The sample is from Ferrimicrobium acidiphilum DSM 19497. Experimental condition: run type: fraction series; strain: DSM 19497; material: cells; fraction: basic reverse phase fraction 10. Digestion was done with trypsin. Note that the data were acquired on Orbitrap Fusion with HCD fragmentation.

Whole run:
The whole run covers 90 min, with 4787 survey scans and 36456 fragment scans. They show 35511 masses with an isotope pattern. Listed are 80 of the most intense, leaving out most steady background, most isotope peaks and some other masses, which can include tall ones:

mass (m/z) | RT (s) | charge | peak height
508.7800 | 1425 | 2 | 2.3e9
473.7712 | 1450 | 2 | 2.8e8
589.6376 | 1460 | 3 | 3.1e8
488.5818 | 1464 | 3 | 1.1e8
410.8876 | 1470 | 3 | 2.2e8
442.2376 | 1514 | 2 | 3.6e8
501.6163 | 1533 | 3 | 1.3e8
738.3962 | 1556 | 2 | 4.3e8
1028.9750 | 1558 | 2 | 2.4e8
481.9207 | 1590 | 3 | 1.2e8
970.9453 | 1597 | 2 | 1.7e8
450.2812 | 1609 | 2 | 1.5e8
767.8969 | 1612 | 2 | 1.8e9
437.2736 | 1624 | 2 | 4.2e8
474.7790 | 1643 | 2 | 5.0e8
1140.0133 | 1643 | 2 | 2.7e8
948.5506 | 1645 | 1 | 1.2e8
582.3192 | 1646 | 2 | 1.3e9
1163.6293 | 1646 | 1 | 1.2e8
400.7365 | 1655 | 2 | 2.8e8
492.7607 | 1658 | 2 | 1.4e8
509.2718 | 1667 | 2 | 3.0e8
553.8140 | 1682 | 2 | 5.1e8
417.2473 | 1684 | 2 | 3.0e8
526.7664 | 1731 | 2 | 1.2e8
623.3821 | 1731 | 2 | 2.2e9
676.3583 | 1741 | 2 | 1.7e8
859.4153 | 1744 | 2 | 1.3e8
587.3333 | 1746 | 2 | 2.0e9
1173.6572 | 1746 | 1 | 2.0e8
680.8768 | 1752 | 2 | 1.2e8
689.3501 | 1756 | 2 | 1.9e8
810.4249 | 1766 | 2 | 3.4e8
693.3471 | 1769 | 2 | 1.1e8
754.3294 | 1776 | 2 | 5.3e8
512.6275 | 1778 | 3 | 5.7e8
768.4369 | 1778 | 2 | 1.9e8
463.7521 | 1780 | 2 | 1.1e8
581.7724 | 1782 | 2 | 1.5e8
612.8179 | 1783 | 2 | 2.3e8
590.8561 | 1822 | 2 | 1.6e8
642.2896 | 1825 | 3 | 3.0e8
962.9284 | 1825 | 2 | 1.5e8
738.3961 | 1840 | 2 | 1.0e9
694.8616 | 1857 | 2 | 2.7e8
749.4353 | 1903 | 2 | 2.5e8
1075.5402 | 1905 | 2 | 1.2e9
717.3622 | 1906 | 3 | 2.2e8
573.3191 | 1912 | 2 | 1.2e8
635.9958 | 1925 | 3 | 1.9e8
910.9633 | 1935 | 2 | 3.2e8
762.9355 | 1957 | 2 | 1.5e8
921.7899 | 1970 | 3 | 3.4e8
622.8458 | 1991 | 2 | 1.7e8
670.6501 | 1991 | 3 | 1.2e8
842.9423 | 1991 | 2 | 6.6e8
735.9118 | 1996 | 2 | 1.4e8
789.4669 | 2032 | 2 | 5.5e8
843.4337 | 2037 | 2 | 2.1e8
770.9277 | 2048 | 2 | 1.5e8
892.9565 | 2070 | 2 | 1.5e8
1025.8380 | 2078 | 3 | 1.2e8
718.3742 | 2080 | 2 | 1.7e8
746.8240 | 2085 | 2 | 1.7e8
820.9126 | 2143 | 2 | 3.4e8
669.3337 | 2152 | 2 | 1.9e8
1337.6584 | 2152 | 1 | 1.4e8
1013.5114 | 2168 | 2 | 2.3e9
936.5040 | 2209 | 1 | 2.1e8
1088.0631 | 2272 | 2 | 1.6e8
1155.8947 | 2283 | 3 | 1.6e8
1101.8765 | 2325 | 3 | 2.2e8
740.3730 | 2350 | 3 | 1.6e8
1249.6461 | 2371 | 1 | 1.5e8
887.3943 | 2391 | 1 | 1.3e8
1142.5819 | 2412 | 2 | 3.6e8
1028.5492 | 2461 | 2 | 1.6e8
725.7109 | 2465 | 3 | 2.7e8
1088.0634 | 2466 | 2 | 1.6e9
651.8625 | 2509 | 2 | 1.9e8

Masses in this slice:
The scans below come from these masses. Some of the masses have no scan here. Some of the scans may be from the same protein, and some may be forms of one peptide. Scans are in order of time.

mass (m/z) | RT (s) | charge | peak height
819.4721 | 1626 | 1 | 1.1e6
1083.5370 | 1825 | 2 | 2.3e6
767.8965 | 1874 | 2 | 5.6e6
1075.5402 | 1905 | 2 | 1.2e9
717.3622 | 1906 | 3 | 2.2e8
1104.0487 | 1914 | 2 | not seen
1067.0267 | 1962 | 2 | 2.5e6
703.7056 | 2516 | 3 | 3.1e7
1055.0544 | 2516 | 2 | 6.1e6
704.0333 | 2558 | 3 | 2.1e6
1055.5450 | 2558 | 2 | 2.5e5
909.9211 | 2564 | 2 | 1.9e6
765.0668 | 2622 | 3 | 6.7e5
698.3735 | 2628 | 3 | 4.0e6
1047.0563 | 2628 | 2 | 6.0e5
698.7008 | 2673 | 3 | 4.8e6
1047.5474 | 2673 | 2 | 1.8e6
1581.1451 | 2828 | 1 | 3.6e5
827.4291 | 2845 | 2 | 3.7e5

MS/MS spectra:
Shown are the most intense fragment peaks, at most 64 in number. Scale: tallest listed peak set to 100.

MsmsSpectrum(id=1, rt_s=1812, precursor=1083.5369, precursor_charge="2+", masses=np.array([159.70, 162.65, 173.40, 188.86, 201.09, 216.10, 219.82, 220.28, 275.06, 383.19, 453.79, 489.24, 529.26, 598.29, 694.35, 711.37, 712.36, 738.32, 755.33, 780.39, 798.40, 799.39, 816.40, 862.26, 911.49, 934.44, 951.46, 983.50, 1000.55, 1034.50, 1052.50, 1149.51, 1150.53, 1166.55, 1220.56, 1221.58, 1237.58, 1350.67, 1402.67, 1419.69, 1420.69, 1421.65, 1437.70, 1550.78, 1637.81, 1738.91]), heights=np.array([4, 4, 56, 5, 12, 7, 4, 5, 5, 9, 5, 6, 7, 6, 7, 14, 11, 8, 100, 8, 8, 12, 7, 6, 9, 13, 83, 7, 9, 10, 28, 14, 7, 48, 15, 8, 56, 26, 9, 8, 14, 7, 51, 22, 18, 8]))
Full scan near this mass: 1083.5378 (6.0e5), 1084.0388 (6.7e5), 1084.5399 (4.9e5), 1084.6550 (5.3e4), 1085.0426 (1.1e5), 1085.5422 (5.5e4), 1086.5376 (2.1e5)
Explained peaks: -
Plausible peptides: no reliable match

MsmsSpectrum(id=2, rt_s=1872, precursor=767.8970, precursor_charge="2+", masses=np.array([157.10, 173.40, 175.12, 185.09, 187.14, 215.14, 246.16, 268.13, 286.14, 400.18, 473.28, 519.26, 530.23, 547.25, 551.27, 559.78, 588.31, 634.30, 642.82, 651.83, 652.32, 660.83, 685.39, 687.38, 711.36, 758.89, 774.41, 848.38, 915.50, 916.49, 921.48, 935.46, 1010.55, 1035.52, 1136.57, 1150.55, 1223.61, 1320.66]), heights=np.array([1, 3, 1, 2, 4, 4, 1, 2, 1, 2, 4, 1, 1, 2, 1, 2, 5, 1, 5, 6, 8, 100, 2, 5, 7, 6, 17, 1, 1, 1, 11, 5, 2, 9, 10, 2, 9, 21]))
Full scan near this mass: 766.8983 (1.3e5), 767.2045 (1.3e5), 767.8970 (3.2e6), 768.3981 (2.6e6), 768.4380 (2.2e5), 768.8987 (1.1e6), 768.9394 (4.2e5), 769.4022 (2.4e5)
Explained peaks: 175.12 (y1 +R), 246.16 (y2 +A), 473.28 (y4 +NL), 588.31 (y5 +D), 687.38 (y6 +V), 774.41 (y7 +S), 921.48 (y8 +F), 1035.52 (y9 +N), 1136.57 (y10 +T), 1223.61 (y11 +S), 1320.66 (y12 +P), 660.83 (y12^2+), 711.36 (y13^2+ +T), 215.14 (b2 +LT), 559.78 (y10-H2O^2+), 651.83 (y12-H2O^2+), 652.32 (y12-NH3^2+), 187.14 (a2), 758.89 (parent-H2O^2+), 157.10 (internal PS-CO), 185.09 (internal PS), 268.13 (internal TPS-H2O), 286.14 (internal TPS), 400.18 (internal PSTN), 547.25 (internal PSTNF)
Plausible peptides:
1) LTPSTNFSVDNLAR (confidence 0.99)

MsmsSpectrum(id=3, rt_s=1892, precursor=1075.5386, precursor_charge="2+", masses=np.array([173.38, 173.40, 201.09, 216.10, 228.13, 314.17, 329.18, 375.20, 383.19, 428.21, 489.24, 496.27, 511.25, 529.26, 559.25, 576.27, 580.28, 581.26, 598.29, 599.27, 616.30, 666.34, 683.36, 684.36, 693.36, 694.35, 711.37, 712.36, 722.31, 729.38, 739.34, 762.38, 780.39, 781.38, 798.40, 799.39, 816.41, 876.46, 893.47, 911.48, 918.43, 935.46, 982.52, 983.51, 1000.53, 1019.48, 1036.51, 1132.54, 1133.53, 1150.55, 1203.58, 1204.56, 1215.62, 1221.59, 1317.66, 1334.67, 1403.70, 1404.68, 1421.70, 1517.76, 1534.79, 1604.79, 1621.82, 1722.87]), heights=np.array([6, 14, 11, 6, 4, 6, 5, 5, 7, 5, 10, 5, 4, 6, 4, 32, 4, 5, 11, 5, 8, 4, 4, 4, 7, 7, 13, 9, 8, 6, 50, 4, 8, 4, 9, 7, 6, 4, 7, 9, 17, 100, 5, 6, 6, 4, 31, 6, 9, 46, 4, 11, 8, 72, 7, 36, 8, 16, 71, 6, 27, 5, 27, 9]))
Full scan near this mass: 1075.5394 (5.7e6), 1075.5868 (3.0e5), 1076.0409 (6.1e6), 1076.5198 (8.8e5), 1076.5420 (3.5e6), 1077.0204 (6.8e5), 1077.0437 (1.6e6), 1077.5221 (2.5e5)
Explained peaks: 375.20 (y3 +NNK), 489.24 (y4 +N), 576.27 (y5 +S), 739.34 (y6 +Y), 935.46 (y8 +PV), 1036.51 (y9 +T), 1150.55 (y10 +N), 1221.59 (y11 +A), 1334.67 (y12 +L), 1421.70 (y13 +S), 1534.79 (y14 +L), 1621.82 (y15 +S), 1722.87 (y16 +T), 201.09 (b2 +AE), 314.17 (b3 +L), 428.21 (b4 +N), 529.26 (b5 +T), 616.30 (b6 +S), 729.38 (b7 +L), 816.41 (b8 +S), 1000.53 (b10 +LA), 1215.62 (b12 +NT), 559.25 (y5-NH3), 722.31 (y6-NH3), 918.43 (y8-NH3), 1019.48 (y9-NH3), 1132.54 (y10-H2O), 1133.53 (y10-NH3), 1203.58 (y11-H2O), 1204.56 (y11-NH3), 1317.66 (y12-NH3), 1403.70 (y13-H2O), 1404.68 (y13-NH3), 1517.76 (y14-NH3), 1604.79 (y15-NH3), 511.25 (b5-H2O), 598.29 (b6-H2O), 711.37 (b7-H2O), 798.40 (b8-H2O), 799.39 (b8-NH3), 911.48 (b9-H2O), 982.52 (b10-H2O), 983.51 (b10-NH3), 216.10 (internal NT), 228.13 (internal LN), 329.18 (internal LNT)
Plausible peptides:
1) AELNTSLSLANTPVYSNNNK (confidence 0.99)

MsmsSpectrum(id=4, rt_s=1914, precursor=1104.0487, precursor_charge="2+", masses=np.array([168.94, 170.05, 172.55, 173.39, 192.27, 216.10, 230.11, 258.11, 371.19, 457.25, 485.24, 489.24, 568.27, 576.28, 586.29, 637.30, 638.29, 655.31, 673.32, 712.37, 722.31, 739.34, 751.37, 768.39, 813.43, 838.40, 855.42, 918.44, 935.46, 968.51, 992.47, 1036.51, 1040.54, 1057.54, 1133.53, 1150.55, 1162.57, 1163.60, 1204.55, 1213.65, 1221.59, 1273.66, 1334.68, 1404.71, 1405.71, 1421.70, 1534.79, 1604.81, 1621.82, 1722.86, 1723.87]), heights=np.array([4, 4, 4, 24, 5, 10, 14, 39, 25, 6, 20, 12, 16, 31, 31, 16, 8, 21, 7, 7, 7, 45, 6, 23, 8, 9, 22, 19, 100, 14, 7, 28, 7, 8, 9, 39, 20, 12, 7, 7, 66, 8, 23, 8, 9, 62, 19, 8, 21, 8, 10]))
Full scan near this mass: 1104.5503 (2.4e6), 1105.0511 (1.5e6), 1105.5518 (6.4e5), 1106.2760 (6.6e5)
Compared with scan 3, the neutral mass is about 57.02 Da heavier. Recurring here: scan 3's y9, y10, y11, y12, y13, y14, y15 and y16. Moved by the same mass: scan 3's b2 to 258.11, b3 to 371.19, b4 to 485.24, b5 to 586.29, b6 to 673.32.
Explained peaks: 489.24 (y4), 576.28 (y5 +S), 739.34 (y6 +Y), 838.40 (y7 +V), 935.46 (y8 +P), 1036.51 (y9 +T), 1150.55 (y10 +N), 1221.59 (y11 +A), 1334.68 (y12 +L), 1421.70 (y13 +S), 1534.79 (y14 +L), 1621.82 (y15 +S), 1722.86 (y16 +T), 258.11 (b2 +[+57.0215]-AE), 371.19 (b3 +L), 485.24 (b4 +N), 586.29 (b5 +T), 673.32 (b6 +S), 722.31 (y6-NH3), 918.44 (y8-NH3), 1133.53 (y10-NH3), 568.27 (b5-H2O), 655.31 (b6-H2O), 768.39 (b7-H2O), 855.42 (b8-H2O), 968.51 (b9-H2O), 230.11 (a2), 216.10 (internal NT)
Plausible peptides:
1) [+57.0215]-AELNTSLSLANTPVYSNNNK (confidence 0.70)

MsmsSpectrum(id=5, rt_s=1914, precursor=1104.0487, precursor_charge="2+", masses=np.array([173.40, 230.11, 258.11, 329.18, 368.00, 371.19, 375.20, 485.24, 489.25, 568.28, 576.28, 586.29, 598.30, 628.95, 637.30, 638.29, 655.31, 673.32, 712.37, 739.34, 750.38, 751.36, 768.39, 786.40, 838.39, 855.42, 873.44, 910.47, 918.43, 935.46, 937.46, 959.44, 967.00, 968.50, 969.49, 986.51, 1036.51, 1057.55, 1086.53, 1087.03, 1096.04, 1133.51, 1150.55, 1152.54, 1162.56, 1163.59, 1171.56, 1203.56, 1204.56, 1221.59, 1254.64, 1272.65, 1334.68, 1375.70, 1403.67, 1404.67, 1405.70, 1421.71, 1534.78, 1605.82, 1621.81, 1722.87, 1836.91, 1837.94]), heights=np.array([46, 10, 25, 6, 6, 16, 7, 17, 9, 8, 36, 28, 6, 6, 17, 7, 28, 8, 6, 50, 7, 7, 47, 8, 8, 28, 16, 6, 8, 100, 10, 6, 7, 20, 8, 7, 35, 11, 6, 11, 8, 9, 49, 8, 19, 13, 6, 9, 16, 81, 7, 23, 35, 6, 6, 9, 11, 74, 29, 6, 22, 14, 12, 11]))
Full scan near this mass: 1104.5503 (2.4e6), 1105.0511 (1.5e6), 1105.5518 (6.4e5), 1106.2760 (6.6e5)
Against scan 3, this peptide measures about 57.02 Da heavier. The peaks in common include that scan's y9, y10, y11, y12, y13, y14, y15 and y16. Moved by the same mass: scan 3's b2 to 258.11, b3 to 371.19, b4 to 485.24, b5 to 586.29, b6 to 673.32.
Explained peaks: 375.20 (y3 +NNK), 489.25 (y4 +N), 576.28 (y5 +S), 739.34 (y6 +Y), 935.46 (y8 +PV), 1036.51 (y9 +T), 1150.55 (y10 +N), 1221.59 (y11 +A), 1334.68 (y12 +L), 1421.71 (y13 +S), 1534.78 (y14 +L), 1621.81 (y15 +S), 1722.87 (y16 +T), 1836.91 (y17 +N), 258.11 (b2 +[+57.0215]-AE), 371.19 (b3 +L), 485.24 (b4 +N), 586.29 (b5 +T), 673.32 (b6 +S), 786.40 (b7 +L), 873.44 (b8 +S), 1057.55 (b10 +LA), 1272.65 (b12 +NT), 918.43 (y8-NH3), 1204.56 (y11-NH3), 1404.67 (y13-NH3), 568.28 (b5-H2O), 655.31 (b6-H2O), 768.39 (b7-H2O), 855.42 (b8-H2O), 968.50 (b9-H2O), 969.49 (b9-NH3), 1254.64 (b12-H2O), 230.11 (a2), 329.18 (internal LNT)
Plausible peptides:
1) [+57.0215]-AELNTSLSLANTPVYSNNNK (confidence 0.65)

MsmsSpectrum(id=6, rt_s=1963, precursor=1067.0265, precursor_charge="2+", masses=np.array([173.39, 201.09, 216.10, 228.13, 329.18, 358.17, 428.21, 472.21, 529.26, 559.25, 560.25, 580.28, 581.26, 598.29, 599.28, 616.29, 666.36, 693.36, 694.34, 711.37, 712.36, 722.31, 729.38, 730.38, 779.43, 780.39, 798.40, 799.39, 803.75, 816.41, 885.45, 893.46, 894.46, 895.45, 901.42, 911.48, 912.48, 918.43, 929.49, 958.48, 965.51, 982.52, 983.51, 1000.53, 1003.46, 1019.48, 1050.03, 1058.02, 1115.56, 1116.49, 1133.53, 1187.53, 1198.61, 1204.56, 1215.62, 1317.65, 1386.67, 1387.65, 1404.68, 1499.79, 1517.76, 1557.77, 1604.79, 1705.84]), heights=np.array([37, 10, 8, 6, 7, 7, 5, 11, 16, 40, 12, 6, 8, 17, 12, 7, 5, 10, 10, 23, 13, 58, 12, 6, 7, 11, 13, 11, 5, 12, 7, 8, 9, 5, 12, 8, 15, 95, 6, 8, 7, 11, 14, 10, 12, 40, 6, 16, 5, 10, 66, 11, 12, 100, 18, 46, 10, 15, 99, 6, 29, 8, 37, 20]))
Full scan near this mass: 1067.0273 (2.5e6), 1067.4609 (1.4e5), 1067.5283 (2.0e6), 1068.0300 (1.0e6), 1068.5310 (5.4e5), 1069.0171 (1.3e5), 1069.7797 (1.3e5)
Explained peaks: 358.17 (y3 +N[-17.0265]NK), 472.21 (y4 +N), 559.25 (y5 +S), 722.31 (y6 +Y), 918.43 (y8 +PV), 1019.48 (y9 +T), 1133.53 (y10 +N), 1204.56 (y11 +A), 1317.65 (y12 +L), 1404.68 (y13 +S), 1517.76 (y14 +L), 1604.79 (y15 +S), 1705.84 (y16 +T), 201.09 (b2 +AE), 428.21 (b4 +LN), 529.26 (b5 +T), 616.29 (b6 +S), 729.38 (b7 +L), 816.41 (b8 +S), 929.49 (b9 +L), 1000.53 (b10 +A), 1215.62 (b12 +NT), 1116.49 (y10-NH3), 1187.53 (y11-NH3), 1386.67 (y13-H2O), 1387.65 (y13-NH3), 958.48 (y18-NH3^2+), 598.29 (b6-H2O), 711.37 (b7-H2O), 798.40 (b8-H2O), 799.39 (b8-NH3), 911.48 (b9-H2O), 912.48 (b9-NH3), 982.52 (b10-H2O), 983.51 (b10-NH3), 1198.61 (b12-NH3), 1557.77 (b15-NH3), 1058.02 (parent-H2O^2+), 216.10 (internal NT), 228.13 (internal LN), 329.18 (internal LNT)
Plausible peptides:
1) AELNTSLSLANTPVYSNN[-17.0265]NK (confidence 0.30)
2) AELNTSLSLANTPVYSNNN[-17.0265]K (confidence 0.30)
3) AELNTSLSLANTPVYSN[-17.0265]NNK (confidence 0.15)

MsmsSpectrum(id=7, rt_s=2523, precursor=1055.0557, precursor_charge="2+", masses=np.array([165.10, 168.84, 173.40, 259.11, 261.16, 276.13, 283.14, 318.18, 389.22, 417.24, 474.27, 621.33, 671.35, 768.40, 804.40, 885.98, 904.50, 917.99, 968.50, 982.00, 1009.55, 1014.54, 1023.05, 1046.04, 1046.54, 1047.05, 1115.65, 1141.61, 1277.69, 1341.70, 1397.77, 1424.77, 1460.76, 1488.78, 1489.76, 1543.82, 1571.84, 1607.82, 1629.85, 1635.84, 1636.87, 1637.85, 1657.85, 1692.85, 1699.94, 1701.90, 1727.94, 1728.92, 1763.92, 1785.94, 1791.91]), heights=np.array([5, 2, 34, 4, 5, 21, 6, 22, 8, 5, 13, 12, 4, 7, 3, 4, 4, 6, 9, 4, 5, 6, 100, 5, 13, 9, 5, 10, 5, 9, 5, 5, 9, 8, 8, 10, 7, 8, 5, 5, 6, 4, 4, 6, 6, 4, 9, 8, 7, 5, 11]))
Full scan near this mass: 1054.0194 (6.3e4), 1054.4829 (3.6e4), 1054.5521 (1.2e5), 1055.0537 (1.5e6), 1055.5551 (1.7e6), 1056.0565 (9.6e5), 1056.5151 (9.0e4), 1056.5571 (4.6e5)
Explained peaks: 261.16 (y2 +NK), 318.18 (y3 +G), 417.24 (y4 +V), 474.27 (y5 +G), 621.33 (y6 +F), 768.40 (y7 +F), 1141.61 (y10 +PLY), 1460.76 (y12 +YR), 1607.82 (y13 +M[+15.9949]), 804.40 (y13^2+), 276.13 (b2 +FQ), 389.22 (b3 +I), 968.50 (b7), 1341.70 (b10 +PLY), 671.35 (b10^2+), 1488.78 (b11 +F), 1635.84 (b12 +F), 1692.85 (b13 +G), 1791.91 (b14 +V), 982.00 (b16^2+ +GN), 259.11 (b2-NH3), 904.50 (b7-CH4SO), 1424.77 (b11-CH4SO), 1571.84 (b12-CH4SO), 1763.92 (a14), 1023.05 (parent-CH4SO^2+), 1046.04 (parent-H2O^2+), 1046.54 (parent-NH3^2+)
Plausible peptides:
1) FQILM[+15.9949]YRPLYFFGVGNK (confidence 0.99)

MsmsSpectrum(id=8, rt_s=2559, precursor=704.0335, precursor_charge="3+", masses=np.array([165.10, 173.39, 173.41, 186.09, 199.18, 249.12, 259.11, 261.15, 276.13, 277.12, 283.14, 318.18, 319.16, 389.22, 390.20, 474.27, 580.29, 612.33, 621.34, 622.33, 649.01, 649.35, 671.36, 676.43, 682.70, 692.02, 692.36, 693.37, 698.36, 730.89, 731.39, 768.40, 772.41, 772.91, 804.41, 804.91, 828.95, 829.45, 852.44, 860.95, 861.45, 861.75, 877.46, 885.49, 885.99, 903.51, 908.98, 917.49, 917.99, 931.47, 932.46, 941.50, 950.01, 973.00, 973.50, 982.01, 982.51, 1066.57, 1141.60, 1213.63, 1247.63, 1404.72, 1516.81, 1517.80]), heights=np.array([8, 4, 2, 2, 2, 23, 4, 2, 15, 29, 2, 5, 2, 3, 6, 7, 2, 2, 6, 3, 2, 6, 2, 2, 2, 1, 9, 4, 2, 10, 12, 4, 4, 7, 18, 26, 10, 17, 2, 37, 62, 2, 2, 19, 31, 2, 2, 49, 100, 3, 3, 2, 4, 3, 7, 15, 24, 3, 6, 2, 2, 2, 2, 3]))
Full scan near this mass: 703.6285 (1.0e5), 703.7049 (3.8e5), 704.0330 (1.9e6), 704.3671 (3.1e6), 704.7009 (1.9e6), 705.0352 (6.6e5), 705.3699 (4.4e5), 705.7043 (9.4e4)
Compared with scan 7, the neutral mass is about 0.98 Da heavier. The peaks in common include that scan's y2, y3, y5, y6, y7, y10 and y13^2+. Moved by the same mass: scan 7's b2 to 277.12, b3 to 390.20.
Explained peaks: 261.15 (y2 +NK), 318.18 (y3 +G), 474.27 (y5 +GV), 621.34 (y6 +F), 768.40 (y7 +F), 931.47 (y8 +Y), 1141.60 (y10 +PL), 649.35 (y11^2+ +R), 730.89 (y12^2+ +Y), 804.41 (y13^2+ +M[+15.9949]), 860.95 (y14^2+ +L), 917.49 (y15^2+ +I), 982.01 (y16^2+ +Q[+0.9840]), 277.12 (b2 +FQ[+0.9840]), 390.20 (b3 +I), 772.41 (y13-CH4SO^2+), 828.95 (y14-CH4SO^2+), 852.44 (y14-NH3^2+), 885.49 (y15-CH4SO^2+), 908.98 (y15-NH3^2+), 950.01 (y16-CH4SO^2+), 259.11 (b2-H2O), 249.12 (a2), 682.70 (parent-CH4SO^3+), 698.36 (parent-NH3^3+), 580.29 (internal LM[+15.9949]YR), 731.39 (y12^2+ isotope), 772.91 (y13-CH4SO^2+ isotope), 804.91 (y13^2+ isotope), 829.45 (y14-CH4SO^2+ isotope), 861.45 (y14^2+ isotope), 885.99 (y15-CH4SO^2+ isotope), 917.99 (y15^2+ isotope), 932.46 (y8 isotope), 982.51 (y16^2+ isotope)
Plausible peptides:
1) FQ[+0.9840]ILM[+15.9949]YRPLYFFGVGNK (confidence 0.90)

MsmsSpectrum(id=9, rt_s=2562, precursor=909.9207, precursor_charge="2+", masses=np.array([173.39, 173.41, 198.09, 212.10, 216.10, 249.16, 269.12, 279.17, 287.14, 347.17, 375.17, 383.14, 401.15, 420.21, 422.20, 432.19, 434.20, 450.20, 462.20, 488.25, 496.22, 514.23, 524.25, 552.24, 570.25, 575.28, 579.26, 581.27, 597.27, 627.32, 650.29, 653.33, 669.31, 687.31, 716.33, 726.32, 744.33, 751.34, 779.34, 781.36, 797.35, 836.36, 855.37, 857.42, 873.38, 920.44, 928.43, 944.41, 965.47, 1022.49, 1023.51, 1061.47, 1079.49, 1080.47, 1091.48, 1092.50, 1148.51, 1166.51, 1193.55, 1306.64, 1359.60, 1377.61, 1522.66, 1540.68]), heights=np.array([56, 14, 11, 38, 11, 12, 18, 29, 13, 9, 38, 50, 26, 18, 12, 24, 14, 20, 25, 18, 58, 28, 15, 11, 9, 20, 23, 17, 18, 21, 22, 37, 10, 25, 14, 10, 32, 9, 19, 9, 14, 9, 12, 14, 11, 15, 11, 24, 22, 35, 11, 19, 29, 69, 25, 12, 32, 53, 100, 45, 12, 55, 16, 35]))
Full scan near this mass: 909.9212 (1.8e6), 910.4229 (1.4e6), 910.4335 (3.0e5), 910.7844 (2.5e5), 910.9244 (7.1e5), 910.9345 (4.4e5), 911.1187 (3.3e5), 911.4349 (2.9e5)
Explained peaks: 279.17 (y2 +IF), 653.33 (y5 +PNY), 965.47 (y9), 1022.49 (y10 +G), 216.10 (b3 +GGT), 287.14 (b4 +A), 450.20 (b5 +Y), 597.27 (b6 +F), 797.35 (b8 +AE), 1079.49 (b12), 1166.51 (b13 +S), 1377.61 (b15 +PN), 1540.68 (b16 +Y), 198.09 (b3-H2O), 269.12 (b4-H2O), 432.19 (b5-H2O), 579.26 (b6-H2O), 650.29 (b7-H2O), 779.34 (b8-H2O), 836.36 (b9-H2O), 1061.47 (b12-H2O), 1148.51 (b13-H2O), 1359.60 (b15-H2O), 1522.66 (b16-H2O), 422.20 (a5), 212.10 (internal GPG), 375.17 (internal PNY), 462.20 (internal SPNY), 488.25 (internal PNYI), 524.25 (internal PGASPN)
Plausible peptides:
1) GGTAYFAEGPGASPNYIF (confidence 0.99)

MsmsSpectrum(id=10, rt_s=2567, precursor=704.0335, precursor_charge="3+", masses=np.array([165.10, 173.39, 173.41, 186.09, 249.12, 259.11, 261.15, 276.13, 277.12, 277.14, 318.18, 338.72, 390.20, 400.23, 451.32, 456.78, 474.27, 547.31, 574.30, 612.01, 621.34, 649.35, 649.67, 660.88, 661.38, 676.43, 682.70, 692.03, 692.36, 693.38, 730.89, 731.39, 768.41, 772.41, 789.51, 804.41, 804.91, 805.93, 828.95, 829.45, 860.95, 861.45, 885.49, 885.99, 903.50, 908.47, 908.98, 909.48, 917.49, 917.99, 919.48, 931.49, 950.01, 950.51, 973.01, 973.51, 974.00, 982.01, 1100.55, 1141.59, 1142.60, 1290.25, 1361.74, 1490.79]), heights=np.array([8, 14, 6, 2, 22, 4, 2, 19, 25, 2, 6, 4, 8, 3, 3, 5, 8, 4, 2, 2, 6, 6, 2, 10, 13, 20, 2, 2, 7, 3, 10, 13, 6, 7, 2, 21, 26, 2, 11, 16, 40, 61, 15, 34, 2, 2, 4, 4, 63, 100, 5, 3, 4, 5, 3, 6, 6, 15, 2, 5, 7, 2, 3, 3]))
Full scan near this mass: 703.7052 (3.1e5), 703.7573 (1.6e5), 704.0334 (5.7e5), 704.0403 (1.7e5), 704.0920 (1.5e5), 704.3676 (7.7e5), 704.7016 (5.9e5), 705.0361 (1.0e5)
The same precursor as scan 8 and at about the same time. The peaks in common include that scan's y7, y10, y11^2+, y12^2+, y13^2+, y14^2+, y15^2+ and y16^2+.
Explained peaks: 261.15 (y2 +NK), 318.18 (y3 +G), 474.27 (y5 +GV), 621.34 (y6 +F), 768.41 (y7 +F), 1141.59 (y10 +PLY), 649.35 (y11^2+ +R), 730.89 (y12^2+ +Y), 804.41 (y13^2+ +M[+15.9949]), 860.95 (y14^2+ +L), 917.49 (y15^2+ +I), 982.01 (y16^2+ +Q[+0.9840]), 277.12 (b2 +FQ[+0.9840]), 390.20 (b3 +I), 772.41 (y13-CH4SO^2+), 828.95 (y14-CH4SO^2+), 885.49 (y15-CH4SO^2+), 908.98 (y15-NH3^2+), 950.01 (y16-CH4SO^2+), 259.11 (b2-H2O), 249.12 (a2), 682.70 (parent-CH4SO^3+), 731.39 (y12^2+ isotope), 804.91 (y13^2+ isotope), 829.45 (y14-CH4SO^2+ isotope), 861.45 (y14^2+ isotope), 909.48 (y15-NH3^2+ isotope), 917.99 (y15^2+ isotope), 950.51 (y16-CH4SO^2+ isotope)
Plausible peptides:
1) FQ[+0.9840]ILM[+15.9949]YRPLYFFGVGNK (confidence 0.95)

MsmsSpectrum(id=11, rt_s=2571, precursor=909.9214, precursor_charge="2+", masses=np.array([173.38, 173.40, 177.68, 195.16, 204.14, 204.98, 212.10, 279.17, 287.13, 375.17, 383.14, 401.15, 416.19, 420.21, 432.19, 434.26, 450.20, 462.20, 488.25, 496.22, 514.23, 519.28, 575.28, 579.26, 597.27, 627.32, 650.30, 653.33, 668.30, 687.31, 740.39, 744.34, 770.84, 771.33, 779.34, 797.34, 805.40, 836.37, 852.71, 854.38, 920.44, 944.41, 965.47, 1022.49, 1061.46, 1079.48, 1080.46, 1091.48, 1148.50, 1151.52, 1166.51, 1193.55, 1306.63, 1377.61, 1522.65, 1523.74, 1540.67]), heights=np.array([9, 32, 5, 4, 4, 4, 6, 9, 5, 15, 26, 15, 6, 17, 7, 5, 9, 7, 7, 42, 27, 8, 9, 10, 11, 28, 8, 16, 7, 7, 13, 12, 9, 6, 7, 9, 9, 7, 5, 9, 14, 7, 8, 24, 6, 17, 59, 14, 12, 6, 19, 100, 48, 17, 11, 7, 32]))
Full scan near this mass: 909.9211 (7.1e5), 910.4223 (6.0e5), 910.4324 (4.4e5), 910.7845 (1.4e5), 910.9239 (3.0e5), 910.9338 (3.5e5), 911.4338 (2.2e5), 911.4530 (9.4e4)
The same precursor as scan 9 and at about the same time. Recurring here: scan 9's b12, b13, b15, b16, y2, y5, y9 and y10.
Explained peaks: 279.17 (y2 +IF), 653.33 (y5 +PNY), 965.47 (y9), 1022.49 (y10 +G), 1151.52 (y11 +E), 287.13 (b4), 450.20 (b5 +Y), 597.27 (b6 +F), 668.30 (b7 +A), 797.34 (b8 +E), 854.38 (b9 +G), 1079.48 (b12 +PGA), 1166.51 (b13 +S), 1377.61 (b15 +PN), 1540.67 (b16 +Y), 432.19 (b5-H2O), 579.26 (b6-H2O), 650.30 (b7-H2O), 779.34 (b8-H2O), 836.37 (b9-H2O), 1061.46 (b12-H2O), 1148.50 (b13-H2O), 1522.65 (b16-H2O), 212.10 (internal GPG), 375.17 (internal PNY), 462.20 (internal SPNY), 488.25 (internal PNYI)
Plausible peptides:
1) GGTAYFAEGPGASPNYIF (confidence 0.99)

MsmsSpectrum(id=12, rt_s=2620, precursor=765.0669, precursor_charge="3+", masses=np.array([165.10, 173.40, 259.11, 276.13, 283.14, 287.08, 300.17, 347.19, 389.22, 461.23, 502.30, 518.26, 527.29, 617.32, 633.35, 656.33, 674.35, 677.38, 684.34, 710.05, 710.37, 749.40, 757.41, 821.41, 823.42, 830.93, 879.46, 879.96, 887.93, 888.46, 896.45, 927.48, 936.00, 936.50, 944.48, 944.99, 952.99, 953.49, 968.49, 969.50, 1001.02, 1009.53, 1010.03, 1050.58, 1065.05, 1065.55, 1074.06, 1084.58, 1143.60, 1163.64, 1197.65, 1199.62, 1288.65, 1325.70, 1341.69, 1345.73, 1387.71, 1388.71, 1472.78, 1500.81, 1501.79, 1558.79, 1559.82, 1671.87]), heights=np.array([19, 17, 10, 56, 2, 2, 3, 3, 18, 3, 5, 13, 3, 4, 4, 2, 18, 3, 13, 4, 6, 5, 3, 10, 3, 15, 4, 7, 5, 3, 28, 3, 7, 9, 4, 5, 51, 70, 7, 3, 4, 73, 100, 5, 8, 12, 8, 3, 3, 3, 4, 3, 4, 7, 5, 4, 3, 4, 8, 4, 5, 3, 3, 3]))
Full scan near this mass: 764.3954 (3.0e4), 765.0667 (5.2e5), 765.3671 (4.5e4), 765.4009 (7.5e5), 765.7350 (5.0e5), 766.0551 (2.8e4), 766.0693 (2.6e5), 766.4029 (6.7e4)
Relative to scan 7, the neutral mass is about 184.08 Da heavier. The peaks in common include that scan's b2 and b3. Shifted by that mass, divided by the ion's charge: that scan's y13^2+ to 896.45 (y15^2+ here).
Explained peaks: 347.19 (y3 +KAE), 461.23 (y4 +N), 518.26 (y5 +G), 617.32 (y6 +V), 674.35 (y7 +G), 821.41 (y8 +F), 968.49 (y9 +F), 1341.69 (y12 +PLY), 749.40 (y13^2+ +R), 830.93 (y14^2+ +Y), 896.45 (y15^2+ +M), 952.99 (y16^2+ +L), 1009.53 (y17^2+ +I), 276.13 (b2 +FQ), 389.22 (b3 +I), 502.30 (b4 +L), 1325.70 (b10), 1472.78 (b11 +F), 656.33 (y7-H2O), 887.93 (y15-NH3^2+), 944.48 (y16-NH3^2+), 1001.02 (y17-NH3^2+), 259.11 (b2-NH3), 879.46 (b14-H2O^2+), 879.96 (b14-NH3^2+), 1065.05 (b18-NH3^2+), 300.17 (internal GNK), 953.49 (y16^2+ isotope), 1010.03 (y17^2+ isotope), 1065.55 (b18-NH3^2+ isotope)
Plausible peptides:
1) FQILMYRPLYFFGVGNKAE (confidence 0.99)

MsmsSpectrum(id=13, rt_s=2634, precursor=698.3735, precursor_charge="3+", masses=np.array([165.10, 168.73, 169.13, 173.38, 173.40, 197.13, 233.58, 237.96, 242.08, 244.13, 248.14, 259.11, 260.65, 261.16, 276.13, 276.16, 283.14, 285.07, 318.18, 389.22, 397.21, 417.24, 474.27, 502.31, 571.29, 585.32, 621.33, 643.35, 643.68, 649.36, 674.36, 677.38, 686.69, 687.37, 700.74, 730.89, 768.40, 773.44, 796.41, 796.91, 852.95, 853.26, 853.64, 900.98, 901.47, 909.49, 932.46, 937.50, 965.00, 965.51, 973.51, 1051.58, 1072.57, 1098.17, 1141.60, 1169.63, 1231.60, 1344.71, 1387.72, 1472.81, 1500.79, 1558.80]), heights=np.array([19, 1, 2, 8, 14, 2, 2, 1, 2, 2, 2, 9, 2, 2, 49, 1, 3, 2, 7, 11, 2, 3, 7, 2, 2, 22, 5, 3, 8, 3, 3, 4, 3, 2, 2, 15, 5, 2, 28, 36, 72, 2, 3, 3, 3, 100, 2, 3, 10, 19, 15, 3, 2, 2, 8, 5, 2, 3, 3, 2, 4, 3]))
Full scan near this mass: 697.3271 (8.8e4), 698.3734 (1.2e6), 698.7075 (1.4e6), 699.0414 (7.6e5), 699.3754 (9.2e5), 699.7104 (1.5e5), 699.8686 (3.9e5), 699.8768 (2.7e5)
Relative to scan 7, this peptide measures about 16.00 Da lighter. Recurring here: scan 7's b3, y2, y3, y4, y5, y6, y7 and y10.
Explained peaks: 261.16 (y2 +NK), 318.18 (y3 +G), 417.24 (y4 +V), 474.27 (y5 +G), 621.33 (y6 +F), 768.40 (y7 +F), 1141.60 (y10 +PLY), 649.36 (y11^2+ +R), 730.89 (y12^2+ +Y), 852.95 (y14^2+ +LM), 909.49 (y15^2+ +I), 973.51 (y16^2+ +Q), 276.13 (b2 +FQ), 389.22 (b3 +I), 502.31 (b4 +L), 796.41 (b6 +MY), 244.13 (y2-NH3), 900.98 (y15-NH3^2+), 259.11 (b2-NH3), 965.00 (b16-H2O^2+), 248.14 (a2), 965.51 (b16-H2O^2+ isotope)
Plausible peptides:
1) FQILMYRPLYFFGVGNK (confidence 0.99)

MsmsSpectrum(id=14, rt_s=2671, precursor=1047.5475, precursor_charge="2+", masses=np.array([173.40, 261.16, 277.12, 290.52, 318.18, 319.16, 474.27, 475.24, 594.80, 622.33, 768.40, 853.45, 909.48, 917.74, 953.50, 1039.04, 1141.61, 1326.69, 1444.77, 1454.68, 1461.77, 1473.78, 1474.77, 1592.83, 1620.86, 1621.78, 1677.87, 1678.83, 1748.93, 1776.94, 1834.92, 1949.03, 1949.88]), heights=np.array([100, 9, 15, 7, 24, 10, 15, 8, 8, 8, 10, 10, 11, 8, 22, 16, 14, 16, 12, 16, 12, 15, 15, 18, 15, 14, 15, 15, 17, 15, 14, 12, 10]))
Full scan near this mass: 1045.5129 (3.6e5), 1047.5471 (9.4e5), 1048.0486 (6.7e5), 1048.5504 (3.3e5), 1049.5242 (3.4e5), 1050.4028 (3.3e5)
Compared with scan 13, this peptide measures about 0.98 Da heavier. The peaks in common include scan 13's y2, y3, y5, y7, y10 and y15^2+. Shifted by that mass: that scan's b2 to 277.12.
Explained peaks: 261.16 (y2 +NK), 318.18 (y3 +G), 474.27 (y5 +GV), 768.40 (y7 +FF), 1141.61 (y10 +PLY), 909.48 (y15^2+), 277.12 (b2 +FQ[+0.9840]), 953.50 (b7), 1326.69 (b10 +PLY), 1473.78 (b11 +F), 1620.86 (b12 +F), 1677.87 (b13 +G), 1776.94 (b14 +V), 1748.93 (a14), 1039.04 (parent-NH3^2+), 1474.77 (b11 isotope)
Plausible peptides:
1) FQ[+0.9840]ILMYRPLYFFGVGNK (confidence 0.60)

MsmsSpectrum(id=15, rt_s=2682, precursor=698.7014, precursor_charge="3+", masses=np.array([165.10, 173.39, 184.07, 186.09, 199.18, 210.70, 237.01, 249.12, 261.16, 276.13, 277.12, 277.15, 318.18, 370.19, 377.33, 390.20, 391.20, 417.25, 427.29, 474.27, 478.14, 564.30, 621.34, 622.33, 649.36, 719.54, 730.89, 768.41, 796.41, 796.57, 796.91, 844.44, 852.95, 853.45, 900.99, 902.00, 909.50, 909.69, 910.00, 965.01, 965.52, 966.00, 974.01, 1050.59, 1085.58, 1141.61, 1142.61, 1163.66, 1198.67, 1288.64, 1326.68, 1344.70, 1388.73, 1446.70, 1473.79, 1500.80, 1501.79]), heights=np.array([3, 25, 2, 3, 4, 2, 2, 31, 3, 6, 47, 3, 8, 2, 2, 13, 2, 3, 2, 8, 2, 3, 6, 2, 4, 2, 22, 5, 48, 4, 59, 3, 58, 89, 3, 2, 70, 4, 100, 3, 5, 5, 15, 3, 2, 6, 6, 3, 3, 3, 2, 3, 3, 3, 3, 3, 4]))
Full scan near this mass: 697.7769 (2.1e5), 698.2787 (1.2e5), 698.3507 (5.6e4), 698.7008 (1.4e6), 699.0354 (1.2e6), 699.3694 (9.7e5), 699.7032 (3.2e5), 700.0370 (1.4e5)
Compared with scan 13, the neutral mass is about 0.98 Da heavier. The peaks in common include that scan's y5, y6, y7, y10, y11^2+, y12^2+, y14^2+ and y15^2+. Moved by the same mass, divided by the ion's charge: scan 13's b2 to 277.12, b3 to 390.20, y16^2+ to 974.01.
Explained peaks: 261.16 (y2 +NK), 318.18 (y3 +G), 417.25 (y4 +V), 474.27 (y5 +G), 621.34 (y6 +F), 768.41 (y7 +F), 1141.61 (y10 +PLY), 649.36 (y11^2+ +R), 730.89 (y12^2+ +Y), 796.41 (y13^2+ +M), 852.95 (y14^2+ +L), 909.50 (y15^2+ +I), 974.01 (y16^2+ +Q[+0.9840]), 277.12 (b2 +FQ[+0.9840]), 390.20 (b3 +I), 1326.68 (b10), 844.44 (y14-NH3^2+), 900.99 (y15-NH3^2+), 249.12 (a2), 564.30 (internal LMYR), 796.91 (y13^2+ isotope), 853.45 (y14^2+ isotope), 910.00 (y15^2+ isotope), 1142.61 (y10 isotope)
Plausible peptides:
1) FQ[+0.9840]ILMYRPLYFFGVGNK (confidence 0.99)

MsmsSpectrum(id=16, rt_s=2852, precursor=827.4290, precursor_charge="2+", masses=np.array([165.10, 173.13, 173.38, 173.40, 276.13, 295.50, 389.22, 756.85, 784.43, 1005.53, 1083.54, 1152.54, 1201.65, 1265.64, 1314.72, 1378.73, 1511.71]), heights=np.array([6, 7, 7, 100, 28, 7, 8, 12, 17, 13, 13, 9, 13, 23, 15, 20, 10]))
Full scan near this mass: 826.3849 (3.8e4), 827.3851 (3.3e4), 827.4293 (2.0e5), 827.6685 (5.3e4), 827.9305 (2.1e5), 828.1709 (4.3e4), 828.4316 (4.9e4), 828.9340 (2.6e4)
Against scan 7, the neutral mass is about 455.25 Da lighter. The peaks in common include that scan's b2 and b3. Shifted by that mass: that scan's y12 to 1005.53 (y7 here), y13 to 1152.54 (y8 here).
Explained peaks: 1005.53 (y7), 1152.54 (y8 +M[+15.9949]), 1265.64 (y9 +L), 1378.73 (y10 +I), 276.13 (b2 +FQ), 389.22 (b3 +I), 1201.65 (y9-CH4SO)
Plausible peptides:
1) FQILM[+15.9949]YRPLYFF (confidence 0.90)

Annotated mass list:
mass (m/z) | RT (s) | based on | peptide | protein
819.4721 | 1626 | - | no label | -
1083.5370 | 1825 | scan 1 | no label | -
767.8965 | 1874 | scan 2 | LTPSTNFSVDNLAR | oppA
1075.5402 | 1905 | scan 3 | AELNTSLSLANTPVYSNNNK | oppA
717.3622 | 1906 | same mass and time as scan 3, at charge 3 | AELNTSLSLANTPVYSNNNK | oppA
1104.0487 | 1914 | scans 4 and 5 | [+57.0215]-AELNTSLSLANTPVYSNNNK (uncertain) | oppA, if the peptide is right
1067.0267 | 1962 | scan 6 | AELNTSLSLANTPVYSNN[-17.0265]NK (only a guess) | oppA, if the peptide is right
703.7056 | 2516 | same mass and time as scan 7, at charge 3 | FQILM[+15.9949]YRPLYFFGVGNK | oppA
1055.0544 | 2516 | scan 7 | FQILM[+15.9949]YRPLYFFGVGNK | oppA
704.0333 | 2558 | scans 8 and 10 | FQ[+0.9840]ILM[+15.9949]YRPLYFFGVGNK | oppA
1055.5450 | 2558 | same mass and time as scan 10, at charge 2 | FQ[+0.9840]ILM[+15.9949]YRPLYFFGVGNK | oppA
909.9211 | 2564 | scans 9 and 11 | GGTAYFAEGPGASPNYIF | oppA
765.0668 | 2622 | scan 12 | FQILMYRPLYFFGVGNKAE | oppA
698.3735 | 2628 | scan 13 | FQILMYRPLYFFGVGNK | oppA
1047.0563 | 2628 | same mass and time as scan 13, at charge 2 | FQILMYRPLYFFGVGNK | oppA
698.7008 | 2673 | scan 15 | FQ[+0.9840]ILMYRPLYFFGVGNK | oppA
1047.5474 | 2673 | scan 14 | FQ[+0.9840]ILMYRPLYFFGVGNK (uncertain) | oppA, if the peptide is right
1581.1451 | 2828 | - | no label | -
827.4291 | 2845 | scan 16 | FQILM[+15.9949]YRPLYFF | oppA

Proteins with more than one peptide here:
- Scans 2, 3, 7, 8, 9, 10, 11, 12, 13, 15 and 16: 6 peptides of Periplasmic oligopeptide-binding protein (oppA, A0A0D8FXN5). These scans cover residues 56-73 and 75-125 of its 626 residues. Scans 4, 5, 6 and 14 may belong here too.